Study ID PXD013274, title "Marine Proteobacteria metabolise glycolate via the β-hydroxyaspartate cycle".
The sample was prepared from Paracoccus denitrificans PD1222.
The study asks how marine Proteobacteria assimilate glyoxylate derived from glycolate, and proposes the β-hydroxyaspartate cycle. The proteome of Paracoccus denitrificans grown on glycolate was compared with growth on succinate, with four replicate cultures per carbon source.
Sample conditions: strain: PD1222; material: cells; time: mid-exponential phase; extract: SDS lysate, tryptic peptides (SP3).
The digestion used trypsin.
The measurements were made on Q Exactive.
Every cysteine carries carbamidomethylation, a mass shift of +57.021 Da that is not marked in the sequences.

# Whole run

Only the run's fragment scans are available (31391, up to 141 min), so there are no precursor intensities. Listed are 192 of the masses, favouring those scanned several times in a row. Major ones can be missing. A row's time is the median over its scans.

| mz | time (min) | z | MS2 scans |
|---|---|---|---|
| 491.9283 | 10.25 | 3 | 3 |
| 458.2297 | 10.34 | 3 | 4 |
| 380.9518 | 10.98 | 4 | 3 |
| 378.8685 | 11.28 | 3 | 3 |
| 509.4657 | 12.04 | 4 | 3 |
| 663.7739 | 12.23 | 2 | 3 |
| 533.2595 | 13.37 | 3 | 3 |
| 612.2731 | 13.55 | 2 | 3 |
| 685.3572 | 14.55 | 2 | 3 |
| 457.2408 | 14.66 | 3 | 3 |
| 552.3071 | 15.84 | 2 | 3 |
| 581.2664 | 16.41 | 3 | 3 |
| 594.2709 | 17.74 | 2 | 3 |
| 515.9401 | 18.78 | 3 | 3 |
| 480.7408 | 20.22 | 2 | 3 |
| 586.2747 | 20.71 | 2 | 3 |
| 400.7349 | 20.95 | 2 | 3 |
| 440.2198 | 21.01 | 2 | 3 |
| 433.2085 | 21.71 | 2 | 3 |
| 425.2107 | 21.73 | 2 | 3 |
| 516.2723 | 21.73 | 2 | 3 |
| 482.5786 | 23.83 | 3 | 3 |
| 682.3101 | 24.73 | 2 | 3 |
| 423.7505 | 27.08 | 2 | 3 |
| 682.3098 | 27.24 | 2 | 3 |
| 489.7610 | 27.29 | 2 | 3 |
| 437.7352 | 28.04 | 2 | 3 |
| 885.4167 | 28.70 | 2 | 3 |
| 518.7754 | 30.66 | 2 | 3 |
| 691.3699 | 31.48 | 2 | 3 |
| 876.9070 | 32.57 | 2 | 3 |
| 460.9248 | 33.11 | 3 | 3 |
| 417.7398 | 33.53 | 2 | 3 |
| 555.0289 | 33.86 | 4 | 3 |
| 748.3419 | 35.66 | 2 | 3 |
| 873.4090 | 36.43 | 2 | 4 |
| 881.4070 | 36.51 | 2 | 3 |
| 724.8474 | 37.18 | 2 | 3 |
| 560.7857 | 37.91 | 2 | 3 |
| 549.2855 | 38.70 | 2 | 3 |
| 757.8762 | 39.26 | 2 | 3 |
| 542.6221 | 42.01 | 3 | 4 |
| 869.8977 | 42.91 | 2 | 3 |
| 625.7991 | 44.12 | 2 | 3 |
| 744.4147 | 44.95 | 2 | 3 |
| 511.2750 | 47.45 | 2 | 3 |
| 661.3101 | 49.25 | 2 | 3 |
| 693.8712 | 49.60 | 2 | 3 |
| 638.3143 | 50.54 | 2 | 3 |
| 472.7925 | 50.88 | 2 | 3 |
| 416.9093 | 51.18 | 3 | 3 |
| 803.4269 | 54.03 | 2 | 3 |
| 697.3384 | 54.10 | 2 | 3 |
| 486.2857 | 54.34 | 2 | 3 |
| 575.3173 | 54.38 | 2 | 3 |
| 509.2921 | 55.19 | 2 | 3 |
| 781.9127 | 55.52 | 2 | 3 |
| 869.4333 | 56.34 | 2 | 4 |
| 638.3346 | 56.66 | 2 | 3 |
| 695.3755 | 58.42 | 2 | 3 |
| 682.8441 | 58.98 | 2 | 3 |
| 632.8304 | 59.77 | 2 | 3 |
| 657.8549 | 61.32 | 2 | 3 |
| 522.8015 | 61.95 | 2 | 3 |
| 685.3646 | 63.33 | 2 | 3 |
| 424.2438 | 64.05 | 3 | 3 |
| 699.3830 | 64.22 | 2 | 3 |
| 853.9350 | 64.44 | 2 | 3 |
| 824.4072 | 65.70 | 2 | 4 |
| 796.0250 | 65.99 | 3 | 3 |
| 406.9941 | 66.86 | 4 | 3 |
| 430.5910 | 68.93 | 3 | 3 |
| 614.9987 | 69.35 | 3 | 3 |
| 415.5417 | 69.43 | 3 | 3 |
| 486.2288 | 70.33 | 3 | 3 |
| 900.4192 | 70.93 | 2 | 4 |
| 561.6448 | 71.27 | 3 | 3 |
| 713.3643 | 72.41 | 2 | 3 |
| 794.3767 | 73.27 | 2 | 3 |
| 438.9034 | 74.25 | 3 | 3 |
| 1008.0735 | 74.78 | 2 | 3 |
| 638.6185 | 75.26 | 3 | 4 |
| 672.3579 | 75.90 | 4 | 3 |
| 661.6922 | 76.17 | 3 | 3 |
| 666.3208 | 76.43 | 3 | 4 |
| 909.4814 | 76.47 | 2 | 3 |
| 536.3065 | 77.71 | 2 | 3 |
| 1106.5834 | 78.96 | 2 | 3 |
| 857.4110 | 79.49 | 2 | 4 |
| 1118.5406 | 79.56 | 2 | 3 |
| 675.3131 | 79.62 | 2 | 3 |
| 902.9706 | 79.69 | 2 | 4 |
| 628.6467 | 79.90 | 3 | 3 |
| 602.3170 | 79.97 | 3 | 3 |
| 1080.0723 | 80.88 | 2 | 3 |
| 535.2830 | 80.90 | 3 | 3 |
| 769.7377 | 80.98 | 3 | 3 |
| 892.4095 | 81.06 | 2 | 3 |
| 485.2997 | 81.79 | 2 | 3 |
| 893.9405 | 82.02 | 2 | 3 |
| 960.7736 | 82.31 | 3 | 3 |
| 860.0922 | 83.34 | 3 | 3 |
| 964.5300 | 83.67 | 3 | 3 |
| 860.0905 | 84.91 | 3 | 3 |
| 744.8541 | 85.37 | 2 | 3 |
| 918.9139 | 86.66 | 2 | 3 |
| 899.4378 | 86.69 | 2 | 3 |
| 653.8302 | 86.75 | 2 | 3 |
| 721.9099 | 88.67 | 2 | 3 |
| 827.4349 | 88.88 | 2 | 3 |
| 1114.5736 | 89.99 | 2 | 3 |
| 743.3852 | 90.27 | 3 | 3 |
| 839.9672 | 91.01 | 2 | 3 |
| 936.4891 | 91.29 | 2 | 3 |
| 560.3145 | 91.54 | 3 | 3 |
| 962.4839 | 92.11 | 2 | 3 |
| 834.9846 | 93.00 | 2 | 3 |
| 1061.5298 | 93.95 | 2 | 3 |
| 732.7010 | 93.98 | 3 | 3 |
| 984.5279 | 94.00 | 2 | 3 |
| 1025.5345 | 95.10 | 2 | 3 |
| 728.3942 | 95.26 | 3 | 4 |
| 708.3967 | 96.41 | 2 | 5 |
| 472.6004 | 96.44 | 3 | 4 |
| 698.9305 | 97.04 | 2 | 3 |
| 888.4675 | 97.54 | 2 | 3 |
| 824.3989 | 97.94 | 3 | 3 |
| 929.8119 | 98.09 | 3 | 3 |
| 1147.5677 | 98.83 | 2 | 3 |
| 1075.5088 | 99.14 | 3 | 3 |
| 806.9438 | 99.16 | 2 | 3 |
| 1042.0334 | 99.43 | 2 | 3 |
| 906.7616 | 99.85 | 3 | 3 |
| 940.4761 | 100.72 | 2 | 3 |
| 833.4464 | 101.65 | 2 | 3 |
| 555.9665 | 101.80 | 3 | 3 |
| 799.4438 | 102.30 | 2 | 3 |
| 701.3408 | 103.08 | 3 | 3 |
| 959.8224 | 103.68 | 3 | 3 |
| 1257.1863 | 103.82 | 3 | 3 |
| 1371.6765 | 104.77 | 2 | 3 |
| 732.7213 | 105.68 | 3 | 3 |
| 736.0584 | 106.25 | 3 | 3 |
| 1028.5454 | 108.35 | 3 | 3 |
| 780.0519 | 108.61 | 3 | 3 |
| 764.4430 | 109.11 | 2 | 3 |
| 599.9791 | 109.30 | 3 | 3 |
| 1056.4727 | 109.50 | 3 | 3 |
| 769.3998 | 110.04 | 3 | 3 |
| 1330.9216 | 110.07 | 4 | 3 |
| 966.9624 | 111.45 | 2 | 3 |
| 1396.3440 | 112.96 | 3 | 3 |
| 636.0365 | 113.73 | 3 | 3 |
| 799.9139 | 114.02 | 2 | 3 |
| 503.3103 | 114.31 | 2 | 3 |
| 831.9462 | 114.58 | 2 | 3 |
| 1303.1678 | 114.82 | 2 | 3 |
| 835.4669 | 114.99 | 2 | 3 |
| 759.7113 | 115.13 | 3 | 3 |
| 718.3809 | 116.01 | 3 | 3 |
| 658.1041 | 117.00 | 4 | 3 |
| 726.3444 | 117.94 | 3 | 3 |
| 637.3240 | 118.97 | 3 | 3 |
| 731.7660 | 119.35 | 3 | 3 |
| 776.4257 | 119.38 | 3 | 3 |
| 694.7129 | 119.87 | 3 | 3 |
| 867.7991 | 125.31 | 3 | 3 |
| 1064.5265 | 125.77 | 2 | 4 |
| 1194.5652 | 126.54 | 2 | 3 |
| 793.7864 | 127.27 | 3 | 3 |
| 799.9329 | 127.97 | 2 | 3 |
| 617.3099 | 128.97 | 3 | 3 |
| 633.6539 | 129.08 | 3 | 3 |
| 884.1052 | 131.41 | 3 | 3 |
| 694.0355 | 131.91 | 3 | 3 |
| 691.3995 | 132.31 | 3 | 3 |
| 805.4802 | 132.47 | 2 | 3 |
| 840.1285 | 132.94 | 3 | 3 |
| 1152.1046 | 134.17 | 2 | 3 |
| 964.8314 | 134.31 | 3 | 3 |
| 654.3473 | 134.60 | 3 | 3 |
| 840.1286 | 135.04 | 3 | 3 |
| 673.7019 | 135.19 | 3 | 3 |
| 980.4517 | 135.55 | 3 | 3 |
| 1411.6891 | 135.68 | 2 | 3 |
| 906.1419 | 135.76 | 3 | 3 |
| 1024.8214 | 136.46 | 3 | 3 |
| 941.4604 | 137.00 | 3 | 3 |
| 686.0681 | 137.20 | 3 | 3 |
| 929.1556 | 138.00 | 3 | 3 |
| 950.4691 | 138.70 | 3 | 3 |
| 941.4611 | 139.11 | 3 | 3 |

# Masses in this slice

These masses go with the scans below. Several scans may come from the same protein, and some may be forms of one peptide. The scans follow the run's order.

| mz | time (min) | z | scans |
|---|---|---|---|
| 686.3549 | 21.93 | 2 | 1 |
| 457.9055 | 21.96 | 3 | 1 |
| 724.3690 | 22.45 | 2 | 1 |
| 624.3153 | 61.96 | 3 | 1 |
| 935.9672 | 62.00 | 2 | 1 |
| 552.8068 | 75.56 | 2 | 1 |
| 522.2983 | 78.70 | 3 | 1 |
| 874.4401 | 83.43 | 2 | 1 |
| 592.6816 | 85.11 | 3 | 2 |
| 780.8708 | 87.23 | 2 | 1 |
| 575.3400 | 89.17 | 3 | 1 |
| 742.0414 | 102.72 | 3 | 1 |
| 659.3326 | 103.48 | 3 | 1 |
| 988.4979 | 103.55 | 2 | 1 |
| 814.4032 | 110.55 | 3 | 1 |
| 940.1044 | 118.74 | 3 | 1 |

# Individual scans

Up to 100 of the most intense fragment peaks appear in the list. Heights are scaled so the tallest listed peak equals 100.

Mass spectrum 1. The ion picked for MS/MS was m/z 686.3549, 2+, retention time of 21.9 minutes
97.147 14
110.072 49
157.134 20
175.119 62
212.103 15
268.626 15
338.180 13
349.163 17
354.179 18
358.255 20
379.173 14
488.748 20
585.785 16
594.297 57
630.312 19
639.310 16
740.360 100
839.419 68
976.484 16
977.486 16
Peptide: LAPNHVTTAYER
Certainty: secure
Protein: DNA polymerase I (polA, A1B356)
Peak labels:
Imm-H 110.072
a2 157.134
y1 175.119
internal PN 212.103
internal HVT 338.180
internal PNH 349.163
y8^2 488.748
y10-NH3^2 585.785
y10^2 594.297
y5 639.310
y6 740.360
y7 839.419
y8 976.484
y8 13C 977.486

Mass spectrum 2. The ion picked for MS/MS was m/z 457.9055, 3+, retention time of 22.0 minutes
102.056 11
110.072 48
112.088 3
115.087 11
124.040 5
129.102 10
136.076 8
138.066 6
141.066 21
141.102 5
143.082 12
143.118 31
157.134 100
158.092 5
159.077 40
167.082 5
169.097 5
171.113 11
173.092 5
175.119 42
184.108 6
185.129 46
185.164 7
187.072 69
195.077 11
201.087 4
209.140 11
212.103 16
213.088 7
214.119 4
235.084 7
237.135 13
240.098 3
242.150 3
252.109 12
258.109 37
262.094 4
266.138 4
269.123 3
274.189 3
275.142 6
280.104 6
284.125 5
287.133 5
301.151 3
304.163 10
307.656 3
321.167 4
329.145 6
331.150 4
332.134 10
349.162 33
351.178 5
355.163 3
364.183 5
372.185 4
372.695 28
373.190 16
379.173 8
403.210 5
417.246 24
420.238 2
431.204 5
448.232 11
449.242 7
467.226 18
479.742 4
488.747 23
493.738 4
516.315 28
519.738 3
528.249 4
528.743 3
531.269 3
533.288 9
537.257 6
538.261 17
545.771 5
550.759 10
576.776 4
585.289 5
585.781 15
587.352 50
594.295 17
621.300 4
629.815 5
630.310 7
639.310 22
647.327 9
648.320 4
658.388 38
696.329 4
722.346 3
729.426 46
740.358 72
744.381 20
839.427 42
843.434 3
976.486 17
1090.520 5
The same neutral mass as scan 1, at another charge and at about the same time. The peaks in common include scan 1's y1, y5, y6, y7, y8, y8^2 and y10^2.
Peptide: LAPNHVTTAYER
Certainty: secure
Protein: DNA polymerase I (polA, A1B356)
Peak labels:
Imm-E 102.056
Imm-H 110.072
Imm-R-NH3 112.088
Imm-Y 136.076
a2 157.134
y1-NH3 158.092
y1 175.119
b2 185.129
y2-NH3 287.133
y2 304.163
internal PNH 349.162
internal NHV 351.178
y9^3 364.183
internal PNHV 448.232
y3 467.226
y8-H2O^2 479.742
y8^2 488.747
b5 533.288
y9-NH3^2 537.257
y4 538.261
y9^2 545.771
y10-H2O^2 585.289
y10-NH3^2 585.781
y10^2 594.295
y5-H2O 621.300
y11^2 629.815
y5 639.310
y6-H2O 722.346
y6 740.358
y7 839.427
y8 976.486
y9 1090.520
Probable co-eluting peptide: GEAAAVIER [z=2] - b2 187.072, b3 258.109, b4 329.145, y3 417.246, y4 516.315, y5 587.352, y6 658.388, y7 729.426

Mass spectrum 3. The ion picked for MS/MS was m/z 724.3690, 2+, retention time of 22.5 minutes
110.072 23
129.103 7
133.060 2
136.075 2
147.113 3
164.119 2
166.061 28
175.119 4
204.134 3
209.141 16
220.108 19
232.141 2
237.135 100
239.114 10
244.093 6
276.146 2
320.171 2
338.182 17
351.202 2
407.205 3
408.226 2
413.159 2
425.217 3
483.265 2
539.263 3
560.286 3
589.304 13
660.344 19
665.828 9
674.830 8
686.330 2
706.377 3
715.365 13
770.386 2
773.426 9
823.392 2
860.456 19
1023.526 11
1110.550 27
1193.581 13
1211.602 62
Peptide: VHTSYSIAGAQTGR
Certainty: secure
Protein: DNA polymerase I (polA, A1B356)
Peak labels:
Imm-H 110.072
Imm-Y 136.075
y1 175.119
a2 209.141
y2 232.141
b2 237.135
internal HT 239.114
b3-H2O 320.171
b3 338.182
b4-H2O 407.205
b4 425.217
y6 589.304
y7 660.344
y13-H2O^2 665.828
y13^2 674.830
prec-H2O^2 715.365
b7-H2O 770.386
y8 773.426
y9 860.456
y10 1023.526
y11 1110.550
y12-H2O 1193.581
y12 1211.602

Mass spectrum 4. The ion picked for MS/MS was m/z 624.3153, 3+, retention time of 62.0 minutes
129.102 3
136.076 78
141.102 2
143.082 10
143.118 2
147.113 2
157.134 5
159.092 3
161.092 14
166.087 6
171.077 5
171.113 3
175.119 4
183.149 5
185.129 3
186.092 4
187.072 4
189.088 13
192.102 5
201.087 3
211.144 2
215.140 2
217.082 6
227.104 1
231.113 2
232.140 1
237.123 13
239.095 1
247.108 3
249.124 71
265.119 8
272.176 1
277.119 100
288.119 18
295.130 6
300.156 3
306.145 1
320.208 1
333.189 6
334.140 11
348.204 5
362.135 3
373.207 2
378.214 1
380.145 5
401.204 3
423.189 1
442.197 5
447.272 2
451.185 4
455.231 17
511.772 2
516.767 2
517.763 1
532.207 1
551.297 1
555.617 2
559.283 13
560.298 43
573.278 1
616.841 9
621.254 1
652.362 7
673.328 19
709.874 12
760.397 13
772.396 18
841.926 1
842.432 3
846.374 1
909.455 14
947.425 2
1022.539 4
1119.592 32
Peptide: STYTDALPLHVNPETGR
Certainty: secure
Protein: DNA polymerase I (polA, A1B356)
Peak labels:
Imm-Y 136.076
internal AL-CO 157.134
a2 161.092
b2-H2O 171.077
y1 175.119
internal LP-CO 183.149
internal AL 185.129
internal DA 187.072
b2 189.088
internal LP 211.144
internal TD 217.082
internal PE 227.104
y2 232.140
internal TY-CO 237.123
internal TY-H2O 247.108
internal TY 265.119
internal TDA 288.119
internal DAL 300.156
y3 333.189
b3-H2O 334.140
internal PLH 348.204
internal YTD-H2O 362.135
internal YTD 380.145
internal TDAL 401.204
internal PLHV 447.272
internal YTDA 451.185
y8^2 455.231
y9^2 511.772
y10-H2O^2 551.297
y5 559.283
y10^2 560.298
y11^2 616.841
b6-H2O 621.254
y12^2 652.362
y6 673.328
y13^2 709.874
y14^2 760.397
y7 772.396
y15^2 841.926
y8 909.455
y9 1022.539
y10 1119.592

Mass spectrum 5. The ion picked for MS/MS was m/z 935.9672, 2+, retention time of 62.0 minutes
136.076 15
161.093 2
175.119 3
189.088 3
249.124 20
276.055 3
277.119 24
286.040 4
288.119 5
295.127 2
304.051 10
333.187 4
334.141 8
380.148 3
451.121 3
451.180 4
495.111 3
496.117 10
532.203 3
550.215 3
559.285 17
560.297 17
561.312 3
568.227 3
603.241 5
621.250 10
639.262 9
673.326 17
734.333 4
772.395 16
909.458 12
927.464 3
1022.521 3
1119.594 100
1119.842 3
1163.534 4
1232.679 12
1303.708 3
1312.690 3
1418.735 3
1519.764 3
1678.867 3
Same neutral mass as scan 4, in a different charge state and at about the same time. The peaks in common include scan 4's y3, y5, y6, y7, y8, y9, y10 and y10^2.
Peptide: STYTDALPLHVNPETGR
Certainty: secure
Protein: DNA polymerase I (polA, A1B356)
Peak labels:
Imm-Y 136.076
a2 161.093
y1 175.119
b2 189.088
internal TDA 288.119
y3 333.187
b3-H2O 334.141
internal YTD 380.148
internal YTDA 451.180
b5-H2O 550.215
y5 559.285
y10^2 560.297
internal PLHVN 561.312
b5 568.227
b6-H2O 621.250
b6 639.262
y6 673.326
b7-H2O 734.333
y7 772.395
y8 909.458
prec-NH3^2 927.464
y9 1022.521
y10 1119.594
y11 1232.679
y12 1303.708
y13 1418.735
y14 1519.764

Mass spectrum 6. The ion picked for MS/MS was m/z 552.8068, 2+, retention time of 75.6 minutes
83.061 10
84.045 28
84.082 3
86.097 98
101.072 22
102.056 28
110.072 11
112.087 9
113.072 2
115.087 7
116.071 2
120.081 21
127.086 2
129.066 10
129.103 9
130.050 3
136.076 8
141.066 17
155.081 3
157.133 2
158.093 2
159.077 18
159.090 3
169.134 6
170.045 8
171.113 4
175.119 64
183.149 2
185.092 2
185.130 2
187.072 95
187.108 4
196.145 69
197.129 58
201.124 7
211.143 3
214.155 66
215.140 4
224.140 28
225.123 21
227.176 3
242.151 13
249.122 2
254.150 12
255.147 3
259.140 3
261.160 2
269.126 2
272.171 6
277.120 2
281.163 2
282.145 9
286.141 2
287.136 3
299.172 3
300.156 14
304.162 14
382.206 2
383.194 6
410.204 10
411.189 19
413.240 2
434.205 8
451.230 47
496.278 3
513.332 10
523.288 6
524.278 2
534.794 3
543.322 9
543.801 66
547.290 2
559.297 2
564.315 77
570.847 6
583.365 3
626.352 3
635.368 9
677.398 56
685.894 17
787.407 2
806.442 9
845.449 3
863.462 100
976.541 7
Peptide: QLGEILFER
Certainty: secure
Protein: DNA polymerase I (polA, A1B356)
Peak labels:
Imm-E-H2O 84.045
Imm-L/I 86.097
a1 101.072
Imm-E 102.056
Imm-R-NH3 112.087
Imm-F 120.081
y1-NH3 158.093
internal GE-CO 159.077
internal LG 171.113
y1 175.119
internal GE 187.072
a2 214.155
b2-H2O 224.140
b2-NH3 225.123
internal IL 227.176
b2 242.151
internal FE-CO 249.122
internal LF 261.160
internal FE 277.120
b3-H2O 281.163
b3-NH3 282.145
y2-NH3 287.136
b3 299.172
internal LGE 300.156
y2 304.162
b4-H2O 410.204
b4-NH3 411.189
internal LGEI 413.240
y3-NH3 434.205
y3 451.230
b5-H2O 523.288
prec-H2O^2 543.801
y4-NH3 547.290
y4 564.315
y5 677.398
y6 806.442
y7-H2O 845.449
y7 863.462
y8 976.541

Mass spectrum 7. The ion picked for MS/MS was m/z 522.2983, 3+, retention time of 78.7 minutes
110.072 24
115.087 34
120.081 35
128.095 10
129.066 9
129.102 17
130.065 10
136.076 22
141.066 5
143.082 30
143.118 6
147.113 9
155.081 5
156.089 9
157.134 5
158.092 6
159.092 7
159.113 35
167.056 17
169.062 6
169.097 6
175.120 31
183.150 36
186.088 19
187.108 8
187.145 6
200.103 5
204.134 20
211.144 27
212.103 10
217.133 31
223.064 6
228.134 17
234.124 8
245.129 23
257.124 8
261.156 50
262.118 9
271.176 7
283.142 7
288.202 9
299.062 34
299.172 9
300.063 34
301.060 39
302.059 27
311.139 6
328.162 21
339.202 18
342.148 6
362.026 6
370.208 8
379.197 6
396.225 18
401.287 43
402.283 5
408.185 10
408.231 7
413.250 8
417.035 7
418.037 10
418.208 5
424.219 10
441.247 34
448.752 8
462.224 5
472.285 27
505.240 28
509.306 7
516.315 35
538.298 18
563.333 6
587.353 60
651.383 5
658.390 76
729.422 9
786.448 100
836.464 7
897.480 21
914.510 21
Peptide: AAINAPIQGAAADIIR
Certainty: secure
Protein: DNA polymerase I (polA, A1B356)
Peak labels:
a2 115.087
b2 143.082
y1-NH3 158.092
y1 175.120
internal GAA 200.103
internal QGA 257.124
y2-NH3 271.176
internal NAP 283.142
y2 288.202
internal AIN 299.172
internal QGAA 328.162
internal PIQ 339.202
b4 370.208
internal INAP 396.225
y3 401.287
a5 413.250
b5-NH3 424.219
b5 441.247
y9-H2O^2 448.752
y4 516.315
b6 538.298
y5 587.353
b7 651.383
y6 658.390
y7 729.422
y8 786.448
b9 836.464
y9-NH3 897.480
y9 914.510

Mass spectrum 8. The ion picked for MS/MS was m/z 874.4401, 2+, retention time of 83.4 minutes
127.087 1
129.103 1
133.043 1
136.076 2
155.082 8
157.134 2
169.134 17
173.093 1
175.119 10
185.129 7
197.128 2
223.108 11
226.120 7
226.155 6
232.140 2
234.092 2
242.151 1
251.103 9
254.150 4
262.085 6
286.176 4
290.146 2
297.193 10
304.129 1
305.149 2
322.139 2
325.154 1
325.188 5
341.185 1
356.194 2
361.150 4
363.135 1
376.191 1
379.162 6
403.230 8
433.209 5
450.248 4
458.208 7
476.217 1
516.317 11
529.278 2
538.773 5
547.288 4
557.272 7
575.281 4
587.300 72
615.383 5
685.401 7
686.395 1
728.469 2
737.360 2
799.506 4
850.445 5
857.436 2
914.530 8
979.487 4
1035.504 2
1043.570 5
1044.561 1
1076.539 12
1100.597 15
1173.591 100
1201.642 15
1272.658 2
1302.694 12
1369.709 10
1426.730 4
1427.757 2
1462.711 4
Peptide: LATCTTGEDALVILDR
Certainty: probable
Protein: Putative signal-transduction protein with CBS domains (Pden_4477, A1BAJ7)
Peak labels:
Imm-C(cam) 133.043
a2 157.134
y1 175.119
b2 185.129
b3 286.176
y2 290.146
internal TCT 363.135
y3 403.230
y4 516.317
y5 615.383
y6 728.469
y7 799.506
y8 914.530
y9 1043.570
y10 1100.597
y11 1201.642
y12 1302.694
y13 1462.711

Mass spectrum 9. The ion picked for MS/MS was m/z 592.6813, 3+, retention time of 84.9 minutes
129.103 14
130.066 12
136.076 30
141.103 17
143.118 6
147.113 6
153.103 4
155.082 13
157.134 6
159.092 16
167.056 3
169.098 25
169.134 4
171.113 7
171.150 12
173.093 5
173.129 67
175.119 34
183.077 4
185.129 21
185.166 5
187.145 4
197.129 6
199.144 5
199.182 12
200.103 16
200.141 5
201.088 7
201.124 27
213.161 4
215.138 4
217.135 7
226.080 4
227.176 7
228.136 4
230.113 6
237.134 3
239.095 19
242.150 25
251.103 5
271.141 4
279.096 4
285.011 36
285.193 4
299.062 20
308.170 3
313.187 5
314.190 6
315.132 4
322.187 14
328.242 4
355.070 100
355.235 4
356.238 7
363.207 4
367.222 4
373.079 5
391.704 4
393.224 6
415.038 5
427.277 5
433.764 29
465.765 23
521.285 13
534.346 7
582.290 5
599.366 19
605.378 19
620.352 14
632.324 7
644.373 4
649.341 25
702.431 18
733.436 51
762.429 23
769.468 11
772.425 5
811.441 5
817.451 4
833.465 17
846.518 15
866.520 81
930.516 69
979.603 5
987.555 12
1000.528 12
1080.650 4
Peptide: ILAHVAQIPALQQAFR
Certainty: secure
Protein: DNA polymerase I (polA, A1B356)
Peak labels:
y1 175.119
a2 199.182
b2 227.176
internal AHV 308.170
internal AQI 313.187
y2 322.187
b7^2 367.222
y3 393.224
y8^2 465.765
y4 521.285
b5 534.346
b6 605.378
y5-NH3 632.324
y5 649.341
b7 733.436
y6 762.429
y7 833.465
b8 846.518
y8 930.516

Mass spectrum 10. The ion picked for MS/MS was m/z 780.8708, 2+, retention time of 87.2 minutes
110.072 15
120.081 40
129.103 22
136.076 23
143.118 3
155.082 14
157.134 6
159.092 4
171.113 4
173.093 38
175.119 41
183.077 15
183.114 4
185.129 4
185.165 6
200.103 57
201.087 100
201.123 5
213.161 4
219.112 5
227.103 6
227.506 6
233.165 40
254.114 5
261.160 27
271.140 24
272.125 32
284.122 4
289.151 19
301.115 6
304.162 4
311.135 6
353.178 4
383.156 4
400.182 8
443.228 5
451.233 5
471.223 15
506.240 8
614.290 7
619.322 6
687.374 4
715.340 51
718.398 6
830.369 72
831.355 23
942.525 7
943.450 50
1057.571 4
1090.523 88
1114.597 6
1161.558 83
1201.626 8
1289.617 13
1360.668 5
Peptide: AEAQAFIDTYFER
Certainty: secure
Protein: DNA polymerase I (polA, A1B356)
Peak labels:
Imm-F 120.081
Imm-Y 136.076
a2 173.093
y1 175.119
b2-H2O 183.077
internal AQ 200.103
b2 201.087
internal AF 219.112
internal FI-CO 233.165
b3-H2O 254.114
internal FI 261.160
internal AQA 271.140
b3 272.125
y2 304.162
b4-NH3 383.156
b4 400.182
a5 443.228
y3 451.233
b5 471.223
y4 614.290
y5 715.340
y6 830.369
y7 943.450
y8 1090.523
y9 1161.558
y10 1289.617
y11 1360.668

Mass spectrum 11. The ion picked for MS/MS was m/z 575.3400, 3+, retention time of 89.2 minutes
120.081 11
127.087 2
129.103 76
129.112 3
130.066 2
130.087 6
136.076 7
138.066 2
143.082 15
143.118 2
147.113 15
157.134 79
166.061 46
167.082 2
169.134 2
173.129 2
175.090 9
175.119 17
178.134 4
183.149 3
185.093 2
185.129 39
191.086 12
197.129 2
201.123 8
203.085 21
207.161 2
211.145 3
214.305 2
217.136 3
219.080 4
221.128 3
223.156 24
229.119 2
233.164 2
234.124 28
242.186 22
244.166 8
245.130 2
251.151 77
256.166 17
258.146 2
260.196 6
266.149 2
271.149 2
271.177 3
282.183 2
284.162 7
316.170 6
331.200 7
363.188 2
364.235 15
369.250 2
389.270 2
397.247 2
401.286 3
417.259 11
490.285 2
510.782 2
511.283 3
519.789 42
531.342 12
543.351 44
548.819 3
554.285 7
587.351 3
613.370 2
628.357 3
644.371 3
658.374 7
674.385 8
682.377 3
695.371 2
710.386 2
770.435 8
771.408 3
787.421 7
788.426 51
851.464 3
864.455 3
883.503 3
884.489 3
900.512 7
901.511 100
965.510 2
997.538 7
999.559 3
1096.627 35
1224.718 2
Peptide: ALAMLKPVLEDPSVLK
Certainty: secure
Protein: DNA polymerase I (polA, A1B356)
Peak labels:
y1-H2O 129.103
y1-NH3 130.087
y1 147.113
a2 157.134
b2 185.129
y2-H2O 242.186
b3 256.166
y2 260.196
internal PSV-H2O 266.149
internal PSV 284.162
internal LAM 316.170
internal PSVL 397.247
y13^3 490.285
y5 543.351
y10^2 548.819
internal PVLED 554.285
y6 658.374
y14^2 770.435
y7 787.421
y8 900.512
y9 999.559
y10 1096.627
y11 1224.718

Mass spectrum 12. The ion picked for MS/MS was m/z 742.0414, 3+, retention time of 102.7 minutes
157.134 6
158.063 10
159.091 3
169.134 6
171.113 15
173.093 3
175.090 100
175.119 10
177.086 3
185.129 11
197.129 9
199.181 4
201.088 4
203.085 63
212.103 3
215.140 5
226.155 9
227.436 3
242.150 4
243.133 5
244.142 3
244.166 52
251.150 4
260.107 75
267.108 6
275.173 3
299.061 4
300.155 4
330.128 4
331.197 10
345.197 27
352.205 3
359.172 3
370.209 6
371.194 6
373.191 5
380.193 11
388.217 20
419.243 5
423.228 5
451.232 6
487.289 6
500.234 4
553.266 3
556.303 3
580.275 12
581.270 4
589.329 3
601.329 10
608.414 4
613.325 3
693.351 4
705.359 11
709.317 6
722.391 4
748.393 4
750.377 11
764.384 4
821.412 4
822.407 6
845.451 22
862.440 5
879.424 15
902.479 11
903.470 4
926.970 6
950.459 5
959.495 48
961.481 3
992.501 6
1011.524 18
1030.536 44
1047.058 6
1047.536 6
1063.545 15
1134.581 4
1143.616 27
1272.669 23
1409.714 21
Peptide: MAGLEAEIHELAGGPFNVGSPK
Certainty: secure
Protein: DNA polymerase I (polA, A1B356)
Peak labels:
internal LA-CO 157.134
internal GL 171.113
internal EA-CO 173.093
a2 175.090
internal LA 185.129
internal EA 201.088
b2 203.085
internal GGP 212.103
internal LE-CO 215.140
y2-H2O 226.155
internal AGL 242.150
internal LE 243.133
y2 244.166
internal IH 251.150
b3 260.107
internal HE 267.108
internal GLE 300.155
internal EAE 330.128
y3 331.197
a4 345.197
internal PFN 359.172
y4-H2O 370.209
y4-NH3 371.194
b4 373.191
internal EIH 380.193
y4 388.217
y8^2 423.228
internal AEIH 451.232
y5 487.289
y6 601.329
y14^2 705.359
y7 748.393
y8 845.451
y9 902.479
y10 959.495
y20^2 1011.524
y11 1030.536
y21^2 1047.058
y12 1143.616
y13 1272.669
y14 1409.714

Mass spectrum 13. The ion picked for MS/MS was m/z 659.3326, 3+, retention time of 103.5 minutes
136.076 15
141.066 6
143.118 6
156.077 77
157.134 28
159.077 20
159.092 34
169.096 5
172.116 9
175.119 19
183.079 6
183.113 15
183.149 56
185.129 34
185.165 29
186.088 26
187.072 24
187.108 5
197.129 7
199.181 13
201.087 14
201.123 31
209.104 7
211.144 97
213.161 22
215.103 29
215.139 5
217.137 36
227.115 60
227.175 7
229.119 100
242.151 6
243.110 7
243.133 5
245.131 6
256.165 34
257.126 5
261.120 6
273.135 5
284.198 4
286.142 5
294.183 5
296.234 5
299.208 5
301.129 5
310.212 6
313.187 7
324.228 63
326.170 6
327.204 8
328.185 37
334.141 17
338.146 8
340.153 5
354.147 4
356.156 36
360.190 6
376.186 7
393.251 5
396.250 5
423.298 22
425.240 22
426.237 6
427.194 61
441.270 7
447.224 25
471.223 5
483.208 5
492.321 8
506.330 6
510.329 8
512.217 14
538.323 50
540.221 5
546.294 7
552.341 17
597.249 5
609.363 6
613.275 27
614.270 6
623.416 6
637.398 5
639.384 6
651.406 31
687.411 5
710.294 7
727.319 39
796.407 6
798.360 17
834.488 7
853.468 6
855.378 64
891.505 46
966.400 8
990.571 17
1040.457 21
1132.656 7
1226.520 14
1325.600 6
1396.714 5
Peptide: LDVPLIVDAGQGANWAEAH
Certainty: secure
Protein: DNA polymerase I (polA, A1B356)
Peak labels:
y1 156.077
internal DA-CO 159.077
Imm-W 159.092
internal PL-CO 183.149
internal IV-CO 185.165
internal GQ 186.088
internal DA 187.072
internal DV-CO 187.108
internal VP 197.129
internal LI-CO 199.181
internal AE 201.087
a2 201.123
y2-H2O 209.104
internal PL 211.144
internal IV 213.161
internal DV 215.103
y2 227.115
internal LI 227.175
b2 229.119
internal GQG 243.110
internal AGQ 257.126
internal NW-CO 273.135
internal VDA 286.142
internal NW 301.129
internal VPL 310.212
internal PLI 324.228
b3 328.185
y3-H2O 338.146
y3 356.156
internal VPLI 423.298
b4 425.240
y4 427.194
internal LIVD 441.270
a5 510.329
y10-NH3^2 512.217
b5 538.323
internal PLIVDA 609.363
y5 613.275
a6 623.416
b6 651.406
y6-NH3 710.294
y6 727.319
y7 798.360
y8 855.378
y9-NH3 966.400
y10 1040.457
y12 1226.520
y13 1325.600

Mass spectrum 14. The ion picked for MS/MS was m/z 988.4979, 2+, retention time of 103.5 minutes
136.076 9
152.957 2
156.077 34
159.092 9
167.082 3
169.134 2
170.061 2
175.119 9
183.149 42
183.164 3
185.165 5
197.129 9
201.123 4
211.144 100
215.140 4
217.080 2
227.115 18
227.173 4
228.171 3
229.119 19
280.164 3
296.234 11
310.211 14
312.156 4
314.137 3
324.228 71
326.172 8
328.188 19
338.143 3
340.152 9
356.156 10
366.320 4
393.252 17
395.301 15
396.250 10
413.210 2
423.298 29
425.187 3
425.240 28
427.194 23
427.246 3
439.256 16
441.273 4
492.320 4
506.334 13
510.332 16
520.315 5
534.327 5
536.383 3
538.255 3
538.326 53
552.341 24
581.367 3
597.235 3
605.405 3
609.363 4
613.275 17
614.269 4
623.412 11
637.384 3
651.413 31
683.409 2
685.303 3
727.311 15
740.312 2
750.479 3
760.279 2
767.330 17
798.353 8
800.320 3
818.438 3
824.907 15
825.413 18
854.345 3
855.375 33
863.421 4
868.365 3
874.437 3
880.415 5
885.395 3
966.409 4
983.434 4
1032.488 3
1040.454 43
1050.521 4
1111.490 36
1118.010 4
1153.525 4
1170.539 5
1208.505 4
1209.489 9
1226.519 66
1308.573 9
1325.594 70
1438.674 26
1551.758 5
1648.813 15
The same neutral mass as scan 13, at another charge and at about the same time. Shared peaks include scan 13's y4, y5, y6, y7, y8, y10, y12 and y13.
Peptide: LDVPLIVDAGQGANWAEAH
Certainty: secure
Protein: DNA polymerase I (polA, A1B356)
Peak labels:
y1 156.077
Imm-W 159.092
internal VP-CO 169.134
internal PL-CO 183.149
internal VP 197.129
a2 201.123
internal PL 211.144
y2 227.115
b2 229.119
internal VPL 310.211
internal DVP 312.156
internal PLI 324.228
b3 328.188
y3-H2O 338.143
y3 356.156
internal VPLI 423.298
b4 425.240
y4 427.194
internal LIVD 441.273
a5 510.332
b5-H2O 520.315
b5 538.326
internal PLIVDA 609.363
y5 613.275
a6 623.412
b6 651.413
y6 727.311
b7 750.479
y7 798.353
y16^2 824.907
y16^2 13C 825.413
y8 855.375
y17^2 874.437
y9-NH3 966.409
y9 983.434
y10 1040.454
y11 1111.490
y12-H2O 1208.505
y12-NH3 1209.489
y12 1226.519
y13-NH3 1308.573
y13 1325.594
y14 1438.674
y15 1551.758
y16 1648.813

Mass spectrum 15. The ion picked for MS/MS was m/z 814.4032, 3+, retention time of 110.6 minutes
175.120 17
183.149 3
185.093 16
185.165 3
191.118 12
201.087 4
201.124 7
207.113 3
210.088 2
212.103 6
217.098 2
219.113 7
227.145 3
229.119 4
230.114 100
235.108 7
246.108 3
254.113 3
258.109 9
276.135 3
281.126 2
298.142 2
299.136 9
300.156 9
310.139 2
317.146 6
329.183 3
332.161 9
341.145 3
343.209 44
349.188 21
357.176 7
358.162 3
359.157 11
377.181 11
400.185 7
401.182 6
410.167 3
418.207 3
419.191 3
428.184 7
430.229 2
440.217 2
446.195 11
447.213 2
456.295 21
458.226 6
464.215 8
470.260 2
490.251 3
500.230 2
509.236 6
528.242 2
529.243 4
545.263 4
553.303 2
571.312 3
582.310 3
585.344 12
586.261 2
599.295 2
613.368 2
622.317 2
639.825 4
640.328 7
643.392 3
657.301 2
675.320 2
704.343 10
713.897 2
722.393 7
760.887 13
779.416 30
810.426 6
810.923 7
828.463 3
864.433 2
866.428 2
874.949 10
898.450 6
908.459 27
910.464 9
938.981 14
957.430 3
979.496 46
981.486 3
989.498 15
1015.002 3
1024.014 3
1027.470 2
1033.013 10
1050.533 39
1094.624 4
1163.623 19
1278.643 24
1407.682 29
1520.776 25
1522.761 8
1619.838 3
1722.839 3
Peptide: TGAFSTGAEVLEDLAAEGHELPAR
Certainty: secure
Protein: DNA polymerase I (polA, A1B356)
Peak labels:
y1 175.120
internal AF-CO 191.118
internal AE 201.087
internal EV-CO 201.124
internal FS-CO 207.113
b3-H2O 212.103
internal FS-H2O 217.098
internal AF 219.113
internal EV 229.119
b3 230.114
internal FS 235.108
internal STG 246.108
internal GAE 258.109
internal GAF 276.135
internal AEV 300.156
internal STGA 317.146
y3 343.209
a4 349.188
internal GAEV 357.176
internal LED 358.162
internal TGAE 359.157
b4 377.181
y4 456.295
b5 464.215
y9^2 490.251
y11^2 582.310
y5 585.344
y12^2 639.825
y13^2 704.343
y6 722.393
y14^2 760.887
y7 779.416
y15^2 810.426
y15^2 13C 810.923
y16-NH3^2 866.428
y16^2 874.949
y8 908.459
y17^2 910.464
y18^2 938.981
y9 979.496
y19^2 989.498
y20-H2O^2 1024.014
y20^2 1033.013
y10 1050.533
y11 1163.623
y12 1278.643
y13 1407.682
y14 1520.776
y15 1619.838

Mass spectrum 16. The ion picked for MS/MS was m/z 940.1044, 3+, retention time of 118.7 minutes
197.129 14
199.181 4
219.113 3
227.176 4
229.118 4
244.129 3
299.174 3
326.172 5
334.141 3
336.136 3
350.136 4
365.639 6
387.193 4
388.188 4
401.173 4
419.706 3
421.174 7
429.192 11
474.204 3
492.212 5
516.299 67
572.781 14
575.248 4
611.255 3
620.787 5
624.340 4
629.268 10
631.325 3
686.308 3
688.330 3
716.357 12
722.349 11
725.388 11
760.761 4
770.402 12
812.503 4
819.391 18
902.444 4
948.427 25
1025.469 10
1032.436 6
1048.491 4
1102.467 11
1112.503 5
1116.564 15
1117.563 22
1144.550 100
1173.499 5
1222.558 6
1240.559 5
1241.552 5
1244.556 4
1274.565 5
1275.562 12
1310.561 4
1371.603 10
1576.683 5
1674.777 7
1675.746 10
Peptide: DGIDIHAMTASQMFGVPVEGMDPMIR
Certainty: probable
Protein: DNA polymerase I (polA, A1B356)
Peak labels:
internal VP 197.129
internal ID 229.118
internal PVE 326.172
internal MFG 336.136
b4 401.173
y4 516.299
y10^2 572.781
b12^2 620.787
y5 631.325
b13^2 686.308
b7 722.349
y7 819.391
y8 948.427
b10 1025.469
b11 1112.503
y10 1144.550
b12-H2O 1222.558
b12 1240.559
b12 13C 1241.552
b13 1371.603
b16 1674.777

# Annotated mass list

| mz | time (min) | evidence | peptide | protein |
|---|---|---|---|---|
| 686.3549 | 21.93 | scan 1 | LAPNHVTTAYER | polA |
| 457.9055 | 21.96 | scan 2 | LAPNHVTTAYER | polA |
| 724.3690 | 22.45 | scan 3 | VHTSYSIAGAQTGR | polA |
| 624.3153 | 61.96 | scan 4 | STYTDALPLHVNPETGR | polA |
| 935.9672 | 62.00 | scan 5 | STYTDALPLHVNPETGR | polA |
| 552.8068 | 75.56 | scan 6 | QLGEILFER | polA |
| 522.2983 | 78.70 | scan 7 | AAINAPIQGAAADIIR | polA |
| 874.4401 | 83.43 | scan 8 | LATCTTGEDALVILDR | Putative signal-transduction protein with CBS domains (A1BAJ7) |
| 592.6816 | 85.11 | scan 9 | ILAHVAQIPALQQAFR | polA |
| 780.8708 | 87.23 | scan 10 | AEAQAFIDTYFER | polA |
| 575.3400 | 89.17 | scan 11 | ALAMLKPVLEDPSVLK | polA |
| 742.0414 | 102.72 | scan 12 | MAGLEAEIHELAGGPFNVGSPK | polA |
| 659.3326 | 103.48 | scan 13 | LDVPLIVDAGQGANWAEAH | polA |
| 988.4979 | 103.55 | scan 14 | LDVPLIVDAGQGANWAEAH | polA |
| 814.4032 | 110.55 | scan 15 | TGAFSTGAEVLEDLAAEGHELPAR | polA |
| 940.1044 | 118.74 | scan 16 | DGIDIHAMTASQMFGVPVEGMDPMIR | polA |

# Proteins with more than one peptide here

- Scans 1, 2, 3, 4, 5, 6, 7, 9, 10, 11, 12, 13, 14, 15 and 16: 12 peptides of DNA polymerase I (polA, A1B356). These scans cover residues 413-428, 527-538, 573-603, 614-637, 649-679, 724-765, 793-805, 852-867 and 922-940 of its 940 residues.